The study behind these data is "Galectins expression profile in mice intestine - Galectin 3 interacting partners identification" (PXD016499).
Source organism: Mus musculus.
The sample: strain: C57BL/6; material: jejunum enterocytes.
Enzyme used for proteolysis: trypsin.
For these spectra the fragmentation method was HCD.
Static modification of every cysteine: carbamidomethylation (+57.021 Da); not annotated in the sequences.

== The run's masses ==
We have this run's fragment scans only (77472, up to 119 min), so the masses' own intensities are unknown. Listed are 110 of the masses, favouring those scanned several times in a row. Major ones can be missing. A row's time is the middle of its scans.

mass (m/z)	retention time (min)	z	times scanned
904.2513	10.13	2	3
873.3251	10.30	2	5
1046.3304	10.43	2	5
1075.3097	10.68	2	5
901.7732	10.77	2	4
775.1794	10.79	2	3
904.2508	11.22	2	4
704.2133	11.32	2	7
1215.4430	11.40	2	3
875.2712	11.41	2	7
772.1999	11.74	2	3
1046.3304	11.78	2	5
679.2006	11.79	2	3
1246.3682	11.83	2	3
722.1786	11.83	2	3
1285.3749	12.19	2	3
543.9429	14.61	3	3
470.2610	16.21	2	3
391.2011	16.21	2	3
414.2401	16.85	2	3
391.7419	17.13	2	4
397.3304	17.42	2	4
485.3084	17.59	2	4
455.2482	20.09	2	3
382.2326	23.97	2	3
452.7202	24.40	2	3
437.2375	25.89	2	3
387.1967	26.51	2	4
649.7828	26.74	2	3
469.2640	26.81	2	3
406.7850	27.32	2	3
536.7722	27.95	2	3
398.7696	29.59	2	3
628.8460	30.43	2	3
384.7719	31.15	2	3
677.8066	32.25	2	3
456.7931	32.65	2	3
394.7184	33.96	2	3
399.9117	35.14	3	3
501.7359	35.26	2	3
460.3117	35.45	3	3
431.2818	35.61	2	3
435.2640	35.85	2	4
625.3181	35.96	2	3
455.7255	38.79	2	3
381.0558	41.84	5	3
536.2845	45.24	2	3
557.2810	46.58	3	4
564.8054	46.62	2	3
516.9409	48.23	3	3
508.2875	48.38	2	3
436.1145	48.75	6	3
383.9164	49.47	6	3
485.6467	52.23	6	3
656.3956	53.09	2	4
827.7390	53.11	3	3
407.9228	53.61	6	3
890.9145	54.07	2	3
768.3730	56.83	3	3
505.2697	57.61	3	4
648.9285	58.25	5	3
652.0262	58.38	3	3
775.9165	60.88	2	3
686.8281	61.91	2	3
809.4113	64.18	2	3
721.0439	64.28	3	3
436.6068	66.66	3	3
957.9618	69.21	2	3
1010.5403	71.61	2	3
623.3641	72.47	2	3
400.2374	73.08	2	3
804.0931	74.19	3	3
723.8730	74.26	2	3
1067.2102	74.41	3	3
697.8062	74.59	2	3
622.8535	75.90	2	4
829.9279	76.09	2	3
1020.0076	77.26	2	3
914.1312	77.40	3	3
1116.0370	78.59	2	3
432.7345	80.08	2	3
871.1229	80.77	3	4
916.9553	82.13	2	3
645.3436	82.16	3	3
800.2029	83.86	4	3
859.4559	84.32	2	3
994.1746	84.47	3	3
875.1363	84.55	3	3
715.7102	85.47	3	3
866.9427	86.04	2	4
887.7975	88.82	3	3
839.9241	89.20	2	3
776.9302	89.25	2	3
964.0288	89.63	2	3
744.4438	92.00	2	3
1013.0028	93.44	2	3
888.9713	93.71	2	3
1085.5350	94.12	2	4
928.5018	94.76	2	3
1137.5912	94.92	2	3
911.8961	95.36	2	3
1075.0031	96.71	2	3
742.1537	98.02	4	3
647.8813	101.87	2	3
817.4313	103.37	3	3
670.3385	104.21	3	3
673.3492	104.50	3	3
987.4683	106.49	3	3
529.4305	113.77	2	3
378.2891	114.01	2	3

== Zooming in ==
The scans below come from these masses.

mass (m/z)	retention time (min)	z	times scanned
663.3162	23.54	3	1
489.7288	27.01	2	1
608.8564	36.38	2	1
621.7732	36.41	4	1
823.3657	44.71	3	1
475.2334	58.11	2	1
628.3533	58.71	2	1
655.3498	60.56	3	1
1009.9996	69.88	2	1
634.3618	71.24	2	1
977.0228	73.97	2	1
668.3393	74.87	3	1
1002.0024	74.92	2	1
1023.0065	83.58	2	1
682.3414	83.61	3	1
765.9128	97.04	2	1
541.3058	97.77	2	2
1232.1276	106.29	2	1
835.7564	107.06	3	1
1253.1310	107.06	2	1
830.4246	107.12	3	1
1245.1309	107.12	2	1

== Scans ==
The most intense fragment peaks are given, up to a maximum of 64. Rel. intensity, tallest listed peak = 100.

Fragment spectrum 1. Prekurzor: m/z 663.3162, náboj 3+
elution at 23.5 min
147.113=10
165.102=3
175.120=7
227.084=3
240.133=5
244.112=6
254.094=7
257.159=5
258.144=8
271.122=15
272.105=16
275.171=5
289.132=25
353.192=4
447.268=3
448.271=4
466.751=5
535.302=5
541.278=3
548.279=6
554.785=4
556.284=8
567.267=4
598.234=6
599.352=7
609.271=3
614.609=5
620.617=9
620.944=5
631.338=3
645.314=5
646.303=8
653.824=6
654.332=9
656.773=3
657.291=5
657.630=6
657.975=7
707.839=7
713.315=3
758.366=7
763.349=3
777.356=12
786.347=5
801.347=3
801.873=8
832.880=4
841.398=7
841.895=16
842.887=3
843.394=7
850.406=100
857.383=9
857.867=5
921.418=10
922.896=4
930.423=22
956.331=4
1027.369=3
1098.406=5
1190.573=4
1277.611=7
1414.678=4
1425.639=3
Putative IDs:
- KCPSTHSEELRDCIQK, 0.99
Assigned peaks: y1 at 147.11, y2 at 275.17, y4 at 548.28, y7^2 at 466.75, y9 at 1190.57, y10 at 1277.61, y11 at 1414.68, y11^2 at 707.84, y12^2 at 758.37, y13^2 at 801.87, y14^2 at 850.41, y15^2 at 930.42, y15^3 at 620.62, b2 at 289.13, b14^2 at 857.38, b15^2 at 921.42, y2-H2O at 257.16, y2-NH3 at 258.14, y5-H2O at 645.31, y14-H2O^2 at 841.40, y14-NH3^2 at 841.90, b2-H2O at 271.12, b2-NH3 at 272.11, precursor-NH3^3 at 657.63

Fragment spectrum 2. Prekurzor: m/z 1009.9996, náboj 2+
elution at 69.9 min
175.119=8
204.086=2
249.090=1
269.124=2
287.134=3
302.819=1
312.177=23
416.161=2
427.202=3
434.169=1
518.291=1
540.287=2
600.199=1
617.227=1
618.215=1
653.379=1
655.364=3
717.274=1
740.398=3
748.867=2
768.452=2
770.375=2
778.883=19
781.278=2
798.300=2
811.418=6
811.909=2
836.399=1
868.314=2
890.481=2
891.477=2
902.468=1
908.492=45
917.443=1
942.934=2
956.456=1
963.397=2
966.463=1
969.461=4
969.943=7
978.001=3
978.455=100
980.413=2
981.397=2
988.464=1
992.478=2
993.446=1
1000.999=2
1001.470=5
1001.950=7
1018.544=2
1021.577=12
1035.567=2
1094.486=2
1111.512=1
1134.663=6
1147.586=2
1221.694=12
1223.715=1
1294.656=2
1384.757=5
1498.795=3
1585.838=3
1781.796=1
Putative IDs:
- ANTM[+15.9949]SNYSLLPASLLDHR, 0.99
Assigned peaks: y1 at 175.12, y2 at 312.18, y3 at 427.20, y4 at 540.29, y5 at 653.38, y6 at 740.40, y8 at 908.49, y9 at 1021.58, y10 at 1134.66, y11 at 1221.69, y12 at 1384.76, y13 at 1498.80, y14 at 1585.84, b3 at 287.13, b4 at 434.17, b7 at 798.30, b10 at 1111.51, y8-H2O at 890.48, y8-NH3 at 891.48, b3-H2O at 269.12, b4-H2O at 416.16, b6-H2O at 617.23, b6-NH3 at 618.22, b7-NH3 at 781.28, b8-NH3 at 868.31, b9-H2O at 980.41, b9-NH3 at 981.40, b10-NH3 at 1094.49, precursor-CH4SO^2 at 978.00, precursor-H2O^2 at 1001.00, int(TM[+15.9949]) at 249.09

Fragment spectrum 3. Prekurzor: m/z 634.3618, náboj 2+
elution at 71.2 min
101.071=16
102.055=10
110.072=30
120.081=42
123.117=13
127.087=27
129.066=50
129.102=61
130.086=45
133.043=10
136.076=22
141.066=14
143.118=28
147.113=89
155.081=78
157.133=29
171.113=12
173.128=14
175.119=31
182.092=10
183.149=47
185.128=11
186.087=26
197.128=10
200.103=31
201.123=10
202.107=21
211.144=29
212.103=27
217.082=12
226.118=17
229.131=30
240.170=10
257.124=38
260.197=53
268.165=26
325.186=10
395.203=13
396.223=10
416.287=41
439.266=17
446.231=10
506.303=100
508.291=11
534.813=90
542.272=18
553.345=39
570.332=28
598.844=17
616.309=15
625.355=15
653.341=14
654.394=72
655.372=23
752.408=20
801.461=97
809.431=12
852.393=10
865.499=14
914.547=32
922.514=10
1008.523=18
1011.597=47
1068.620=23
Putative IDs:
- AGAGPLFTHGVIK, 0.99
Assigned peaks: y1 at 147.11, y2 at 260.20, y4 at 416.29, y5 at 553.35, y6 at 654.39, y7 at 801.46, y8 at 914.55, y9 at 1011.60, y9^2 at 506.30, y10 at 1068.62, y10^2 at 534.81, y11^2 at 570.33, y12^2 at 598.84, b2 at 129.07, b3 at 200.10, b4 at 257.12, b11 at 1008.52, y1-H2O at 129.10, y1-NH3 at 130.09, b3-H2O at 182.09, b10-H2O^2 at 446.23, a2 at 101.07, a4 at 229.13, precursor-H2O^2 at 625.36, int(GP-CO) at 127.09, int(GP) at 155.08, int(PL-CO) at 183.15, int(GAG) at 186.09, int(PL) at 211.14, int(AGP) at 226.12, int(GPL) at 268.17, int(THGV) at 395.20, int(PLFTHG) at 653.34, H immonium at 110.07, F immonium at 120.08

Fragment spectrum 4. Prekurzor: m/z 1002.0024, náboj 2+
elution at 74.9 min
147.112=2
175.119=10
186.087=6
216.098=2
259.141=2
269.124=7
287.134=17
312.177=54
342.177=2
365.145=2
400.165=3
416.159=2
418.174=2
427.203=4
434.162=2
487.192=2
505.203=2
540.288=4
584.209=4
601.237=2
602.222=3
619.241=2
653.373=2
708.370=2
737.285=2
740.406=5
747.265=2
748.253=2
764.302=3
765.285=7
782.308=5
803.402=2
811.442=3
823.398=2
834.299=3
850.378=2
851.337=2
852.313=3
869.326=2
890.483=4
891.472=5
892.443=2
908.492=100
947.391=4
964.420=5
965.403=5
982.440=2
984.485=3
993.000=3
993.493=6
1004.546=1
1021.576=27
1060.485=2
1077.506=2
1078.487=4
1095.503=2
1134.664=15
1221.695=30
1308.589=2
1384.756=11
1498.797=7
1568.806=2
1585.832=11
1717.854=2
Against scan 2, this peptide measures about 15.99 Da lighter. Recurring here: scan 2's y6, y8, y9, y10, y11, y12, y13 and y14. Moved by the same mass: scan 2's b4 to 418.17, b7 to 782.31, b10 to 1095.50.
Putative IDs:
- ANTMSNYSLLPASLLDHR, 0.99
Assigned peaks: y1 at 175.12, y2 at 312.18, y3 at 427.20, y4 at 540.29, y5 at 653.37, y6 at 740.41, y7 at 811.44, y8 at 908.49, y9 at 1021.58, y10 at 1134.66, y11 at 1221.70, y12 at 1384.76, y13 at 1498.80, y14 at 1585.83, b2 at 186.09, b3 at 287.13, b4 at 418.17, b5 at 505.20, b7 at 782.31, b10 at 1095.50, y8-H2O at 890.48, y8-NH3 at 891.47, y9-NH3 at 1004.55, y14-NH3 at 1568.81, b3-H2O at 269.12, b4-H2O at 400.17, b5-H2O at 487.19, b6-H2O at 601.24, b6-NH3 at 602.22, b7-H2O at 764.30, b7-NH3 at 765.29, b8-H2O at 851.34, b8-NH3 at 852.31, b9-H2O at 964.42, b9-NH3 at 965.40, b10-H2O at 1077.51, b10-NH3 at 1078.49, a3 at 259.14, precursor-H2O^2 at 993.00, precursor-NH3^2 at 993.49, int(NT) at 216.10, int(SNY) at 365.15

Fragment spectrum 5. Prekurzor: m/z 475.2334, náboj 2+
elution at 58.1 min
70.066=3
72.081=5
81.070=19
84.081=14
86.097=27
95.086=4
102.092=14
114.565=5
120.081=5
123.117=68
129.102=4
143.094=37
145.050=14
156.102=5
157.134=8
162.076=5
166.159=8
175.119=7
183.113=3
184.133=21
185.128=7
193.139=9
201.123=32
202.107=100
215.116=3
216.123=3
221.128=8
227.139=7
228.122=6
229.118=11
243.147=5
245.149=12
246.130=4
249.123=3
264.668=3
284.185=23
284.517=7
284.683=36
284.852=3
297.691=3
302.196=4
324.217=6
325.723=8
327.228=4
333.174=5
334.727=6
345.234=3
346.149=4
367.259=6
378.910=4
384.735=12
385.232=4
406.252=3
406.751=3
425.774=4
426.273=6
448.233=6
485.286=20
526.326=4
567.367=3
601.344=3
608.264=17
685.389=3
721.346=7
Putative IDs:
- DLICLCR, 0.95
Assigned peaks: y1 at 175.12, y3 at 448.23, y4 at 608.26, y5 at 721.35, b2 at 229.12, a2 at 201.12, L/I immonium at 86.10

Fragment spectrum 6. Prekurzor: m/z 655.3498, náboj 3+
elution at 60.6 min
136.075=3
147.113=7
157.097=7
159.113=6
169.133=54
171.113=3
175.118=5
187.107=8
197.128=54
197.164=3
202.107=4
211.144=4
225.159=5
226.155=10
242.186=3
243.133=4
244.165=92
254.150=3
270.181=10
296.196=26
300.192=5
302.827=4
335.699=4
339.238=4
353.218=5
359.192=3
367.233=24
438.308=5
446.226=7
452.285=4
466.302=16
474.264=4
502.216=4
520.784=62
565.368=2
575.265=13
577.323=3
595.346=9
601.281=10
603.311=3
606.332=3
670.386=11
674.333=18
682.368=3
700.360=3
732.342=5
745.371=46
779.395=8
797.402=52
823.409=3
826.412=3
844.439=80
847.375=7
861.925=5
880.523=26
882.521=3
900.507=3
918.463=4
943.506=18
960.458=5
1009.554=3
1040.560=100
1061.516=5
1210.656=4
Putative IDs:
- KIASFLDKTLDEEALDR, 0.90
Assigned peaks: y1 at 175.12, y4 at 474.26, y5 at 603.31, y6 at 732.34, y7 at 847.38, y8 at 960.46, y9 at 1061.52, y14^2 at 826.41, y15^2 at 861.93, y16^2 at 918.46, b2 at 242.19, y12-H2O^2 at 700.36, b2-NH3 at 225.16, b3-NH3 at 296.20

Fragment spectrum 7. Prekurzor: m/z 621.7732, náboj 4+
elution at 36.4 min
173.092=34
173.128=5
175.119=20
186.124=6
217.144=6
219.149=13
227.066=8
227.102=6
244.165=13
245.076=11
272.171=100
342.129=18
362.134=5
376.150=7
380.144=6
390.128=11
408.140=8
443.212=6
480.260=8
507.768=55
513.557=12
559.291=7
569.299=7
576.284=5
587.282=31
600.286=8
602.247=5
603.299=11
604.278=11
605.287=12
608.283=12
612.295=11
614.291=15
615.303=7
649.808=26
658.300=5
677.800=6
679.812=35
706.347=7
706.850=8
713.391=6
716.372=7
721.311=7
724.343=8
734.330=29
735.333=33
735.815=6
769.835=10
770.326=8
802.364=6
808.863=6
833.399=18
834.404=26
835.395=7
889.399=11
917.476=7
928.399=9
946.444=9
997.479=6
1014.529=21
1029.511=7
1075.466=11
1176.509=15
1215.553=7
Putative IDs:
- ESKPYPEDPSCTM[+15.9949]TEFHSTPK, 0.90
Assigned peaks: y2 at 244.17, y5 at 569.30, y6 at 716.37, y11^2 at 677.80, y12^2 at 721.31, y13^2 at 769.84, y13^3 at 513.56, b3^2 at 173.09, b5 at 605.29, b5-H2O at 587.28, b8-H2O at 928.40

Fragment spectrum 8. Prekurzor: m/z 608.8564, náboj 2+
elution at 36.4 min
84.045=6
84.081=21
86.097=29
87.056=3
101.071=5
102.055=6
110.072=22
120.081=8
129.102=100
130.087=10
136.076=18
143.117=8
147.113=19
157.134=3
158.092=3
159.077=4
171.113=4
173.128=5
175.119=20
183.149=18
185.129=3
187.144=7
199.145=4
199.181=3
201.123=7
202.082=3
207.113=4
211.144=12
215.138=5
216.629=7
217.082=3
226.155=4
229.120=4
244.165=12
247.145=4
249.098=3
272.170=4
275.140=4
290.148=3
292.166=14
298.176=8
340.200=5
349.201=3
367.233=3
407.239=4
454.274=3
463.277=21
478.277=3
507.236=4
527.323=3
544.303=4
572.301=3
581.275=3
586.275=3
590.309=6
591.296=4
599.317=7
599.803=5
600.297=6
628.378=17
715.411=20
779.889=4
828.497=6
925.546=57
Putative IDs:
- YKPLSPSAVVR, 0.99
Assigned peaks: y1 at 175.12, y6 at 628.38, y7 at 715.41, y8 at 828.50, y9 at 925.55, y9^2 at 463.28, y10^2 at 527.32, b2 at 292.17, y1-NH3 at 158.09, y7-H2O^2 at 349.20, y9-H2O^2 at 454.27, b2-NH3 at 275.14, int(PLS) at 298.18, K-NH3 immonium at 84.08, L/I immonium at 86.10, Y immonium at 136.08

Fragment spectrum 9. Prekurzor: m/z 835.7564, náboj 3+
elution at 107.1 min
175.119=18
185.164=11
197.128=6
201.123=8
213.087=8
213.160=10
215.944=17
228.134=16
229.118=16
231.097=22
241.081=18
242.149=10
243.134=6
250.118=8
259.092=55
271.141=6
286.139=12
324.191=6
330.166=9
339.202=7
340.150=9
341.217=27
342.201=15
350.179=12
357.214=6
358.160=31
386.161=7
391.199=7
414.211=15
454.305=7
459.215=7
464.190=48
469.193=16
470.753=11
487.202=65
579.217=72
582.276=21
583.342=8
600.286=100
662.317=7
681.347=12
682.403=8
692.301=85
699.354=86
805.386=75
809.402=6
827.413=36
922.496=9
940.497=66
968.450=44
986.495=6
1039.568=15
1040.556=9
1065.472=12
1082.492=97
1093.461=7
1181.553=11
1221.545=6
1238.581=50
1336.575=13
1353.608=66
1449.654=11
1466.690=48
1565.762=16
Putative IDs:
- [+42.0106]-SEVELVQLVIDGVNYLIDCER, 0.45
Assigned peaks: y1 at 175.12, y3 at 464.19, y4 at 579.22, y5 at 692.30, y6 at 805.39, y7 at 968.45, y8 at 1082.49, y9 at 1181.55, y10 at 1238.58, y11 at 1353.61, y12 at 1466.69, y13 at 1565.76, b2 at 259.09, b3 at 358.16, b4 at 487.20, b5 at 600.29, b6 at 699.35, b7 at 827.41, b8 at 940.50, b9 at 1039.57, y8-NH3 at 1065.47, y10-NH3 at 1221.55, y11-NH3 at 1336.58, y12-NH3 at 1449.65, b2-H2O at 241.08, b3-H2O at 340.15, b4-H2O at 469.19, b5-H2O at 582.28, b6-H2O at 681.35, b7-H2O at 809.40, a2 at 231.10, a3 at 330.17, int(LV-CO) at 185.16, int(EV-CO) at 201.12, int(LV) at 213.16, int(VQ) at 228.13, int(EV) at 229.12, int(QL) at 242.15, int(EL) at 243.13, int(GVN) at 271.14, int(IDG) at 286.14, int(VEL-H2O) at 324.19, int(LVQ) at 341.22, int(VEL) at 342.20, int(NYL) at 391.20, int(LVQL) at 454.31

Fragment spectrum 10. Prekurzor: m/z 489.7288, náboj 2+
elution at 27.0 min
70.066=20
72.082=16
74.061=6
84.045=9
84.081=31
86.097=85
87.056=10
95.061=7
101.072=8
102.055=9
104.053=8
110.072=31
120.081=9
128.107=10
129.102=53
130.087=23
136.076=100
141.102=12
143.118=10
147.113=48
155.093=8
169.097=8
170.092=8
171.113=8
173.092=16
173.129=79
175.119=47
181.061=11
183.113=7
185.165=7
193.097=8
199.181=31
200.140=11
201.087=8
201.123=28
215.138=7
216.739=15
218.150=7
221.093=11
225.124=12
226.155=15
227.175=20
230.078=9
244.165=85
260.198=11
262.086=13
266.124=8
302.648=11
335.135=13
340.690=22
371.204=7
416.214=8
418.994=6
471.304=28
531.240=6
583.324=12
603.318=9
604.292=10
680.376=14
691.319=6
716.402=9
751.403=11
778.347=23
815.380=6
Putative IDs:
- YGNLDGDPK, 0.99
Assigned peaks: y1 at 147.11, y2 at 244.17, y4 at 416.21, y5 at 531.24, y5^2 at 266.12, b2 at 221.09, b3 at 335.14, y1-H2O at 129.10, y1-NH3 at 130.09, y2-H2O at 226.16, a2 at 193.10, P immonium at 70.07, K-NH3 immonium at 84.08, L/I immonium at 86.10, N immonium at 87.06, Y immonium at 136.08

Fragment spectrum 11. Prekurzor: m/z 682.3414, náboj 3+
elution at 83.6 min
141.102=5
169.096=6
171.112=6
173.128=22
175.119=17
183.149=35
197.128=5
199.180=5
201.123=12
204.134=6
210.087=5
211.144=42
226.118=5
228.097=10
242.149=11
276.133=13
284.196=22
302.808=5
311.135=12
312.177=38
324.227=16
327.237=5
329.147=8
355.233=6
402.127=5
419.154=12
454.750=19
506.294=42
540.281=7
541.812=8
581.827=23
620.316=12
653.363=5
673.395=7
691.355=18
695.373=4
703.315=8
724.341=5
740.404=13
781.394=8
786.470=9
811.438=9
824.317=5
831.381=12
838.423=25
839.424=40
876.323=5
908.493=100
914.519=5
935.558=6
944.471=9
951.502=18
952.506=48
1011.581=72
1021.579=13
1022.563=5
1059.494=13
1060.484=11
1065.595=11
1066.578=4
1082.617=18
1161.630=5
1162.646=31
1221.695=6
Relative to scan 4, this peptide measures about 42.01 Da heavier. Recurring here: that scan's y2, y4, y5, y6, y7, y8, y9 and y11. Moved by the same mass: that scan's b2 to 228.10, b3 to 329.15, b7 to 824.32.
Putative IDs:
- [+42.0106]-ANTMSNYSLLPASLLDHR, 0.85
Assigned peaks: y1 at 175.12, y2 at 312.18, y4 at 540.28, y5 at 653.36, y6 at 740.40, y7 at 811.44, y8 at 908.49, y8^2 at 454.75, y9 at 1021.58, y11 at 1221.70, b2 at 228.10, b3 at 329.15, b7 at 824.32, b2-H2O at 210.09, b3-H2O at 311.14, int(LLP) at 324.23

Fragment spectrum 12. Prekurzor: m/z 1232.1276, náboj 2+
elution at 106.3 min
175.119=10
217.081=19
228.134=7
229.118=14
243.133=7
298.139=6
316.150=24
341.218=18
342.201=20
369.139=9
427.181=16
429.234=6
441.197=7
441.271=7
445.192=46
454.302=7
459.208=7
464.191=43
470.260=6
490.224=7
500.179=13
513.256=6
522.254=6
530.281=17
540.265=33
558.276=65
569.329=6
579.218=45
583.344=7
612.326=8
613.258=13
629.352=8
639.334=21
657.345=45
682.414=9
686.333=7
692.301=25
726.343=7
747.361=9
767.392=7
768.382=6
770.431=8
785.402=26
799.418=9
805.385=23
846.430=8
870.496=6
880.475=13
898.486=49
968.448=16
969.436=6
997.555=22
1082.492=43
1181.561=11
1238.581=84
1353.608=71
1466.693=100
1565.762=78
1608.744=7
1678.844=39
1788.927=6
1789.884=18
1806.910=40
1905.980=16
Putative IDs:
- SEVELVQLVIDGVNYLIDCER, 0.99
Assigned peaks: y1 at 175.12, y3 at 464.19, y4 at 579.22, y5 at 692.30, y6 at 805.39, y7 at 968.45, y8 at 1082.49, y9 at 1181.56, y10 at 1238.58, y11 at 1353.61, y12 at 1466.69, y13 at 1565.76, y14 at 1678.84, y15 at 1806.91, y16 at 1905.98, b2 at 217.08, b3 at 316.15, b4 at 445.19, b5 at 558.28, b6 at 657.35, b7 at 785.40, b8 at 898.49, b9 at 997.56, y15-NH3 at 1789.88, b3-H2O at 298.14, b4-H2O at 427.18, b5-H2O at 540.27, b6-H2O at 639.33, b7-H2O at 767.39, b7-NH3 at 768.38, b8-H2O at 880.48, a5 at 530.28, a6 at 629.35, a8 at 870.50, int(VQ) at 228.13, int(EV) at 229.12, int(EL) at 243.13, int(LVQ) at 341.22, int(VEL) at 342.20, int(VELV) at 441.27, int(LVQL) at 454.30, int(ELVQ) at 470.26

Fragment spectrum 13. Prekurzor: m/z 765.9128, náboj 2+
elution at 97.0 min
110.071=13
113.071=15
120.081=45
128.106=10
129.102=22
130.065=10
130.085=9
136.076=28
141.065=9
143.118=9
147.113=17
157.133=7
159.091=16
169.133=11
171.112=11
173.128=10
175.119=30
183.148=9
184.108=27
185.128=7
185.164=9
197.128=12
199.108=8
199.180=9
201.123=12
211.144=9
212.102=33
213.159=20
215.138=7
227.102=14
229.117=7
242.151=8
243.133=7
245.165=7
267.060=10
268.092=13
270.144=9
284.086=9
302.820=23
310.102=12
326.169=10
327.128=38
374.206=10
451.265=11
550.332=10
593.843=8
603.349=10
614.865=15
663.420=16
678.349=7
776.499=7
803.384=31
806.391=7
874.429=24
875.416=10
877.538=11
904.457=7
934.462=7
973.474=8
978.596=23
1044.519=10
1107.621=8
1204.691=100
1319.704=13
Putative IDs:
- [+26.0157]-NADPETTLLVYLR, 0.85
Assigned peaks: y1 at 175.12, y3 at 451.27, y4 at 550.33, y5 at 663.42, y6 at 776.50, y7 at 877.54, y8 at 978.60, y9 at 1107.62, y10 at 1204.69, y11 at 1319.70, b1 at 141.07, b2 at 212.10, b3 at 327.13, y10-H2O^2 at 593.84, b3-NH3 at 310.10, a1 at 113.07, a2 at 184.11, int(LV-CO) at 185.16, int(TL-H2O) at 197.13, int(PE-CO) at 199.11, int(LV) at 213.16, int(TL) at 215.14, int(PE) at 227.10, Y immonium at 136.08

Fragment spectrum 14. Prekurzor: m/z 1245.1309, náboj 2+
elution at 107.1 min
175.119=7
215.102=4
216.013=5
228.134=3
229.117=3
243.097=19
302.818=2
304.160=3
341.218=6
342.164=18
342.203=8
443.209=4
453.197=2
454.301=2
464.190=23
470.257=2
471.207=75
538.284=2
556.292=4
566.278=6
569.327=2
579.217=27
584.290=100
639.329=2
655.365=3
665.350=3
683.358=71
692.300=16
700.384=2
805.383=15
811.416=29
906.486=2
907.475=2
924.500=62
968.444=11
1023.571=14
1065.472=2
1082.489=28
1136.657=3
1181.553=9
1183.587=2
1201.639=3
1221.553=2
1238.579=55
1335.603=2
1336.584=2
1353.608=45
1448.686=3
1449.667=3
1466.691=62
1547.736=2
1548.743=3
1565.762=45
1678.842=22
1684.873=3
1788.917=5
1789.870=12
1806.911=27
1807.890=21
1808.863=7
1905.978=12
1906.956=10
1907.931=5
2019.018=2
Against scan 12, this peptide measures about 26.01 Da heavier. Recurring here: that scan's y9, y10, y11, y12, y13, y14, y15 and y16. Moved by the same mass: that scan's b3 to 342.16, b4 to 471.21, b5 to 584.29, b6 to 683.36, b7 to 811.42.
Putative IDs:
- [+26.0157]-SEVELVQLVIDGVNYLIDCER, 0.85
Assigned peaks: y1 at 175.12, y2 at 304.16, y3 at 464.19, y4 at 579.22, y5 at 692.30, y6 at 805.38, y7 at 968.44, y8 at 1082.49, y9 at 1181.55, y10 at 1238.58, y11 at 1353.61, y12 at 1466.69, y13 at 1565.76, y14 at 1678.84, y15 at 1806.91, y16 at 1905.98, b2 at 243.10, b3 at 342.16, b4 at 471.21, b5 at 584.29, b6 at 683.36, b7 at 811.42, b8 at 924.50, b9 at 1023.57, b10 at 1136.66, b15 at 1684.87, y8-NH3 at 1065.47, y10-NH3 at 1221.55, y11-H2O at 1335.60, y11-NH3 at 1336.58, y12-H2O at 1448.69, y12-NH3 at 1449.67, y13-H2O at 1547.74, y13-NH3 at 1548.74, y15-NH3 at 1789.87, b4-H2O at 453.20, b5-H2O at 566.28, b6-H2O at 665.35, b8-H2O at 906.49, b8-NH3 at 907.48, a2 at 215.10, a4 at 443.21, a5 at 556.29, a6 at 655.37, int(VQ) at 228.13, int(EV) at 229.12, int(LVQ) at 341.22, int(VEL) at 342.20, int(LVQL) at 454.30, int(ELVQ) at 470.26

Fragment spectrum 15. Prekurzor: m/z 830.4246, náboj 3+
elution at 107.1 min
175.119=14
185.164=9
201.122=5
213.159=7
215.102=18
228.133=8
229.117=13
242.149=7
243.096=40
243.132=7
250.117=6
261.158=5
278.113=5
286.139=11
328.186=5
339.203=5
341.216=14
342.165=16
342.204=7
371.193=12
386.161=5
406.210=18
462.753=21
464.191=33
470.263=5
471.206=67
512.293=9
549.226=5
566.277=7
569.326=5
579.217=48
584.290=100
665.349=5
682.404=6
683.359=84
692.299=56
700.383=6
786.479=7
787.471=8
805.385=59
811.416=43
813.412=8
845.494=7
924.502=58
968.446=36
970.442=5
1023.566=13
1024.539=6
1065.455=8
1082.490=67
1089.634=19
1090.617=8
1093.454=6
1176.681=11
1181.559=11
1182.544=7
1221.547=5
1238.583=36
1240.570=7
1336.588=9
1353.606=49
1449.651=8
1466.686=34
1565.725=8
The same neutral mass as scan 14, in a different charge state and at about the same time. The peaks in common include scan 14's y5, y6, y7, y8, y9, y10, y11 and y12.
Putative IDs:
- [+26.0157]-SEVELVQLVIDGVNYLIDCER, 0.70
Assigned peaks: y1 at 175.12, y3 at 464.19, y4 at 579.22, y5 at 692.30, y6 at 805.39, y7 at 968.45, y8 at 1082.49, y9 at 1181.56, y10 at 1238.58, y11 at 1353.61, y12 at 1466.69, b2 at 243.10, b3 at 342.17, b4 at 471.21, b5 at 584.29, b6 at 683.36, b7 at 811.42, b8 at 924.50, b9 at 1023.57, y8-NH3 at 1065.46, y10-NH3 at 1221.55, y11-NH3 at 1336.59, y12-NH3 at 1449.65, b5-H2O at 566.28, b6-H2O at 665.35, a2 at 215.10, int(LV-CO) at 185.16, int(EV-CO) at 201.12, int(LV) at 213.16, int(VQ) at 228.13, int(EV) at 229.12, int(QL) at 242.15, int(EL) at 243.13, int(NY-CO) at 250.12, int(NY) at 278.11, int(IDG) at 286.14, int(VID) at 328.19, int(LVQ) at 341.22, int(VEL) at 342.20

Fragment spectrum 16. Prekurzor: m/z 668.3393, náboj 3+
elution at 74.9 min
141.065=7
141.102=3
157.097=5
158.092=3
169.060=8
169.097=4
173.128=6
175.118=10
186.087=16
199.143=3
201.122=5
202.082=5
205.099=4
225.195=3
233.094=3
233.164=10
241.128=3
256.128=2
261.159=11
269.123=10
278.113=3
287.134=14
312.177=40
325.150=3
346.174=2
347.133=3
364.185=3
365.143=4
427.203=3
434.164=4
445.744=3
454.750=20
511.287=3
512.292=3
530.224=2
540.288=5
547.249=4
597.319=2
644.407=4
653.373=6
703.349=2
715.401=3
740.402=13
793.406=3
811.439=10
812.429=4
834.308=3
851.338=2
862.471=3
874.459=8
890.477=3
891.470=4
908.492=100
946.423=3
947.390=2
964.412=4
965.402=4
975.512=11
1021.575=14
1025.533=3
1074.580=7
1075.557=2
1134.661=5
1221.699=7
The same neutral mass as scan 4, in a different charge state and at about the same time. Recurring here: scan 4's y4, y5, y6, y7, y8, y9, y10 and y11.
Putative IDs:
- ANTMSNYSLLPASLLDHR, 0.99
Assigned peaks: y1 at 175.12, y2 at 312.18, y3 at 427.20, y4 at 540.29, y5 at 653.37, y6 at 740.40, y7 at 811.44, y8 at 908.49, y8^2 at 454.75, y9 at 1021.58, y9^2 at 511.29, y10 at 1134.66, y11 at 1221.70, b2 at 186.09, b3 at 287.13, y3-H2O^2 at 205.10, y8-H2O at 890.48, y8-NH3 at 891.47, y8-H2O^2 at 445.74, b2-NH3 at 169.06, b3-H2O at 269.12, b8-H2O at 851.34, b9-H2O at 964.41, b9-NH3 at 965.40, a2 at 158.09, int(PA-CO) at 141.10, int(PA) at 169.10, int(SL-CO) at 173.13, int(SL) at 201.12, int(SN) at 202.08, int(TM) at 233.09, int(PAS) at 256.13, int(NY) at 278.11, int(YSL-H2O) at 346.17, int(SNY-H2O) at 347.13, int(YSL) at 364.19, int(SNY) at 365.14, int(PASLLD) at 597.32

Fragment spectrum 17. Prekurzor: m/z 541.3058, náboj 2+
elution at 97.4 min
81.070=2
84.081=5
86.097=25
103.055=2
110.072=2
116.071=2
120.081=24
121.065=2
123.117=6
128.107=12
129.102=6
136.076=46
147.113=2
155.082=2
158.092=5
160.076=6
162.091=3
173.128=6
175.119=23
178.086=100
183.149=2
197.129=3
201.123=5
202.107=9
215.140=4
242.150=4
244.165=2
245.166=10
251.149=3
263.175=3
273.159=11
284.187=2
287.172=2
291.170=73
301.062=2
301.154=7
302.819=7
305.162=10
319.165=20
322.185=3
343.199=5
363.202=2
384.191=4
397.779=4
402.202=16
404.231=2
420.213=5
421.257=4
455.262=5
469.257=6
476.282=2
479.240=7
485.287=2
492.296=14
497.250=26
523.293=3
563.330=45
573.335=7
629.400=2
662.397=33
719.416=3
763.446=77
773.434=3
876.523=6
Putative IDs: no peptide assigned

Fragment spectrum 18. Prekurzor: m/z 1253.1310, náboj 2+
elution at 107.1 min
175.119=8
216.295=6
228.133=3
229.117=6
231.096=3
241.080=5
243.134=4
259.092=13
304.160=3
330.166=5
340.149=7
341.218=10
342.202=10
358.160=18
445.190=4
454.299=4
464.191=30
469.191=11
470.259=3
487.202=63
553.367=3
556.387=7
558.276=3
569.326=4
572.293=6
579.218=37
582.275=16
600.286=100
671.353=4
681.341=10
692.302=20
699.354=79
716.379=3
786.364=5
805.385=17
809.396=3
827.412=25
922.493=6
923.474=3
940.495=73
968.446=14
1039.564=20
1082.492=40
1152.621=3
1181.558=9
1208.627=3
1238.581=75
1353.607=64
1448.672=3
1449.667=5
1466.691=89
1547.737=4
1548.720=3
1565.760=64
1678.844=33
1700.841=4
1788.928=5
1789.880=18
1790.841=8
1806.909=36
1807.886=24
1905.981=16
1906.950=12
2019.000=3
Relative to scan 12, the neutral mass is about 42.01 Da heavier. Shared peaks include scan 12's y9, y10, y11, y12, y13, y14, y15 and y16. Moved by the same mass: that scan's b2 to 259.09, b3 to 358.16, b4 to 487.20, b5 to 600.29, b6 to 699.35.
Putative IDs:
- [+42.0106]-SEVELVQLVIDGVNYLIDCER, 0.70
Assigned peaks: y1 at 175.12, y2 at 304.16, y3 at 464.19, y4 at 579.22, y5 at 692.30, y6 at 805.39, y7 at 968.45, y8 at 1082.49, y9 at 1181.56, y10 at 1238.58, y11 at 1353.61, y12 at 1466.69, y13 at 1565.76, y14 at 1678.84, y15 at 1806.91, y16 at 1905.98, b2 at 259.09, b3 at 358.16, b4 at 487.20, b5 at 600.29, b6 at 699.35, b7 at 827.41, b8 at 940.50, b9 at 1039.56, y12-H2O at 1448.67, y12-NH3 at 1449.67, y13-H2O at 1547.74, y13-NH3 at 1548.72, y15-NH3 at 1789.88, b2-H2O at 241.08, b3-H2O at 340.15, b4-H2O at 469.19, b5-H2O at 582.28, b6-H2O at 681.34, b7-H2O at 809.40, b8-H2O at 922.49, b8-NH3 at 923.47, a2 at 231.10, a3 at 330.17, a5 at 572.29, int(VQ) at 228.13, int(EV) at 229.12, int(EL) at 243.13, int(LVQ) at 341.22, int(VEL) at 342.20, int(LVQL) at 454.30, int(ELVQ) at 470.26

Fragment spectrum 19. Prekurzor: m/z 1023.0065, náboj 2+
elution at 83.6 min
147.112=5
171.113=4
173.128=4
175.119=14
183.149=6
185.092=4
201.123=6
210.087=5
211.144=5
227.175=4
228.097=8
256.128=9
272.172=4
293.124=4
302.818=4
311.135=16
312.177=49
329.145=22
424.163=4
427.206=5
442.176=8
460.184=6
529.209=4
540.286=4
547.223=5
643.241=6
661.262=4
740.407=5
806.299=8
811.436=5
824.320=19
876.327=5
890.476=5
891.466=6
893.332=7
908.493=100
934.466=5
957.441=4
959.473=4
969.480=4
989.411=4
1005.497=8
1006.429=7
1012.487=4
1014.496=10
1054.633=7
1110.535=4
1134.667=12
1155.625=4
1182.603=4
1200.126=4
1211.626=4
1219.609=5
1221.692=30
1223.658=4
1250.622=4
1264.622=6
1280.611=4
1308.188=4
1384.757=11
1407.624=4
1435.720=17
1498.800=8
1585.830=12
Same neutral mass as scan 11, at another charge and at about the same time. Shared peaks include that scan's b7, y1, y2, y4, y6, y7, y8 and y11.
Putative IDs:
- [+42.0106]-ANTMSNYSLLPASLLDHR, 0.90
Assigned peaks: y1 at 175.12, y2 at 312.18, y3 at 427.21, y4 at 540.29, y6 at 740.41, y7 at 811.44, y8 at 908.49, y10 at 1134.67, y11 at 1221.69, y12 at 1384.76, y13 at 1498.80, y14 at 1585.83, b2 at 228.10, b3 at 329.15, b4 at 460.18, b5 at 547.22, b6 at 661.26, b7 at 824.32, y8-H2O at 890.48, y8-NH3 at 891.47, b2-H2O at 210.09, b3-H2O at 311.14, b4-H2O at 442.18, b5-H2O at 529.21, b9-H2O at 1006.43, precursor-NH3^2 at 1014.50, int(SL-CO) at 173.13, int(LP-CO) at 183.15, int(SL) at 201.12, int(LP) at 211.14, int(LL) at 227.18, int(PAS) at 256.13

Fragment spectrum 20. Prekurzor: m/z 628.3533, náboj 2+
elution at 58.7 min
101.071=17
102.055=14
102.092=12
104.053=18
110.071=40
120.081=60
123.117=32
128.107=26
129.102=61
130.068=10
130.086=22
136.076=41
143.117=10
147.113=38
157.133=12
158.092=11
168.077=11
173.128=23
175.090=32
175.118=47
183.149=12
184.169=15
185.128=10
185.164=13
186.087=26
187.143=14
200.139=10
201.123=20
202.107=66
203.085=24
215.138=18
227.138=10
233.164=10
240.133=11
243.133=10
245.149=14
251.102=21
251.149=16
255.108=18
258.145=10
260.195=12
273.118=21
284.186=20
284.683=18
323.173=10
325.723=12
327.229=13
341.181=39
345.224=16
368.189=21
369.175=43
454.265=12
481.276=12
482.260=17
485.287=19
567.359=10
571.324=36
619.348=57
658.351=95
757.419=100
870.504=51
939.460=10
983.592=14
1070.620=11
Putative IDs:
- QGSLLVSPEGLR, 0.99
Assigned peaks: y1 at 175.12, y3 at 345.22, y5 at 571.32, y6 at 658.35, y7 at 757.42, y8 at 870.50, y9 at 983.59, y10 at 1070.62, b2 at 186.09, b3 at 273.12, b2-H2O at 168.08, b3-H2O at 255.11, b4-H2O at 368.19, b4-NH3 at 369.18, b5-H2O at 481.28, b5-NH3 at 482.26, a1 at 101.07, a2 at 158.09, precursor-H2O^2 at 619.35, int(SL-CO) at 173.13, int(SL) at 201.12, int(GSL-H2O) at 240.13, int(GSL) at 258.15, E immonium at 102.06

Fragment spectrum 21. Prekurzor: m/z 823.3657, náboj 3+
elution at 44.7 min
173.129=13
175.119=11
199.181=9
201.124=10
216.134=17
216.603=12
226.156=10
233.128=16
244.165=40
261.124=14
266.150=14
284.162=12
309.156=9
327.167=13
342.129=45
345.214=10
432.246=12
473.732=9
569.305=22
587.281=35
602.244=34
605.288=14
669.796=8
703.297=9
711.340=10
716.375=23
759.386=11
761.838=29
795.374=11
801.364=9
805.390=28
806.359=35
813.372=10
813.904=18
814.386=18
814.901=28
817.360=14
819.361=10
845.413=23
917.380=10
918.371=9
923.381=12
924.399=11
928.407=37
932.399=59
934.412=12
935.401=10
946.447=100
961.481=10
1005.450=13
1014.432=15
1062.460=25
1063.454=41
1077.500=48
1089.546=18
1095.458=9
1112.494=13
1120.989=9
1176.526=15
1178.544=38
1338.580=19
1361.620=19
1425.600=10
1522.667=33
Relative to scan 7, this peptide measures about 15.99 Da lighter. Recurring here: that scan's b5, y2, y5 and y6. Shifted by that mass, divided by the ion's charge: that scan's y11^2 to 669.80, y13^2 to 761.84.
Putative IDs:
- ESKPYPEDPSCTMTEFHSTPK, 0.99
Assigned peaks: y2 at 244.17, y3 at 345.21, y4 at 432.25, y5 at 569.31, y6 at 716.38, y7 at 845.41, y8^2 at 473.73, y9 at 1077.50, y10 at 1178.54, y11 at 1338.58, y11^2 at 669.80, y12 at 1425.60, y13 at 1522.67, y13^2 at 761.84, y14^2 at 819.36, y16^2 at 932.40, y18^2 at 1062.46, b5 at 605.29, y2-H2O at 226.16, y16-H2O^2 at 923.38, b3-H2O at 327.17, b5-H2O at 587.28, b7-H2O at 813.37, b8-H2O at 928.41, b10-H2O at 1112.49, precursor-H2O^3 at 817.36, int(SK) at 216.13, int(PY-CO) at 233.13, int(PY) at 261.12, int(PED) at 342.13, int(PYPED) at 602.24

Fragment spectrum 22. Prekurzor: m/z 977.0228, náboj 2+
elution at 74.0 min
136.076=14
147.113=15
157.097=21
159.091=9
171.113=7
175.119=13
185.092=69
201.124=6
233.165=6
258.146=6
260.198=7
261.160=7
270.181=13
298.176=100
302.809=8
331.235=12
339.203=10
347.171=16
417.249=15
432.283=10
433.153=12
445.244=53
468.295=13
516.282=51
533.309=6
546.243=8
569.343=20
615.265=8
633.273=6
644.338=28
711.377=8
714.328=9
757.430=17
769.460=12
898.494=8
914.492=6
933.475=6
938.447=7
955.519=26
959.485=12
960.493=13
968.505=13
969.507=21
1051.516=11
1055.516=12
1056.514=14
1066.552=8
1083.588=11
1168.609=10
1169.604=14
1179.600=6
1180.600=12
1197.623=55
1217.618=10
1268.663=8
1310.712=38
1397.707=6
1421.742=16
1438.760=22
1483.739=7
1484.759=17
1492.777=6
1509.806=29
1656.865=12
Putative IDs:
- IGLSVSEVISGYEIACKK, 0.90
Assigned peaks: y1 at 147.11, y8 at 968.51, y9 at 1055.52, y10 at 1168.61, y13 at 1483.74, b2 at 171.11, Y immonium at 136.08, y9+i at 1056.51, y10+i at 1169.60

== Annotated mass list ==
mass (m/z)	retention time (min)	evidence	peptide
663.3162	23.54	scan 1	KCPSTHSEELRDCIQK
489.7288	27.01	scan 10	YGNLDGDPK
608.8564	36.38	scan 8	YKPLSPSAVVR
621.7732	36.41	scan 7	ESKPYPEDPSCTM[+15.9949]TEFHSTPK
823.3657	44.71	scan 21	ESKPYPEDPSCTMTEFHSTPK
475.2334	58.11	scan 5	DLICLCR
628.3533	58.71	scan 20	QGSLLVSPEGLR
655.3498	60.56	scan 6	KIASFLDKTLDEEALDR
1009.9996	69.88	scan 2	ANTM[+15.9949]SNYSLLPASLLDHR
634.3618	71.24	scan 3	AGAGPLFTHGVIK
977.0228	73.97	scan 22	IGLSVSEVISGYEIACKK
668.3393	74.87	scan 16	ANTMSNYSLLPASLLDHR
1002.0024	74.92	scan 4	ANTMSNYSLLPASLLDHR
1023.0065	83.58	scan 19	[+42.0106]-ANTMSNYSLLPASLLDHR
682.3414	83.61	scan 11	[+42.0106]-ANTMSNYSLLPASLLDHR
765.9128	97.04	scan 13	[+26.0157]-NADPETTLLVYLR
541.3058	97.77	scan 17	unassigned
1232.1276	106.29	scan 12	SEVELVQLVIDGVNYLIDCER
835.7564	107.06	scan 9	[+42.0106]-SEVELVQLVIDGVNYLIDCER (only a guess)
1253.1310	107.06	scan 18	[+42.0106]-SEVELVQLVIDGVNYLIDCER (uncertain)
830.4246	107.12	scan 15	[+26.0157]-SEVELVQLVIDGVNYLIDCER (uncertain)
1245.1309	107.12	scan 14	[+26.0157]-SEVELVQLVIDGVNYLIDCER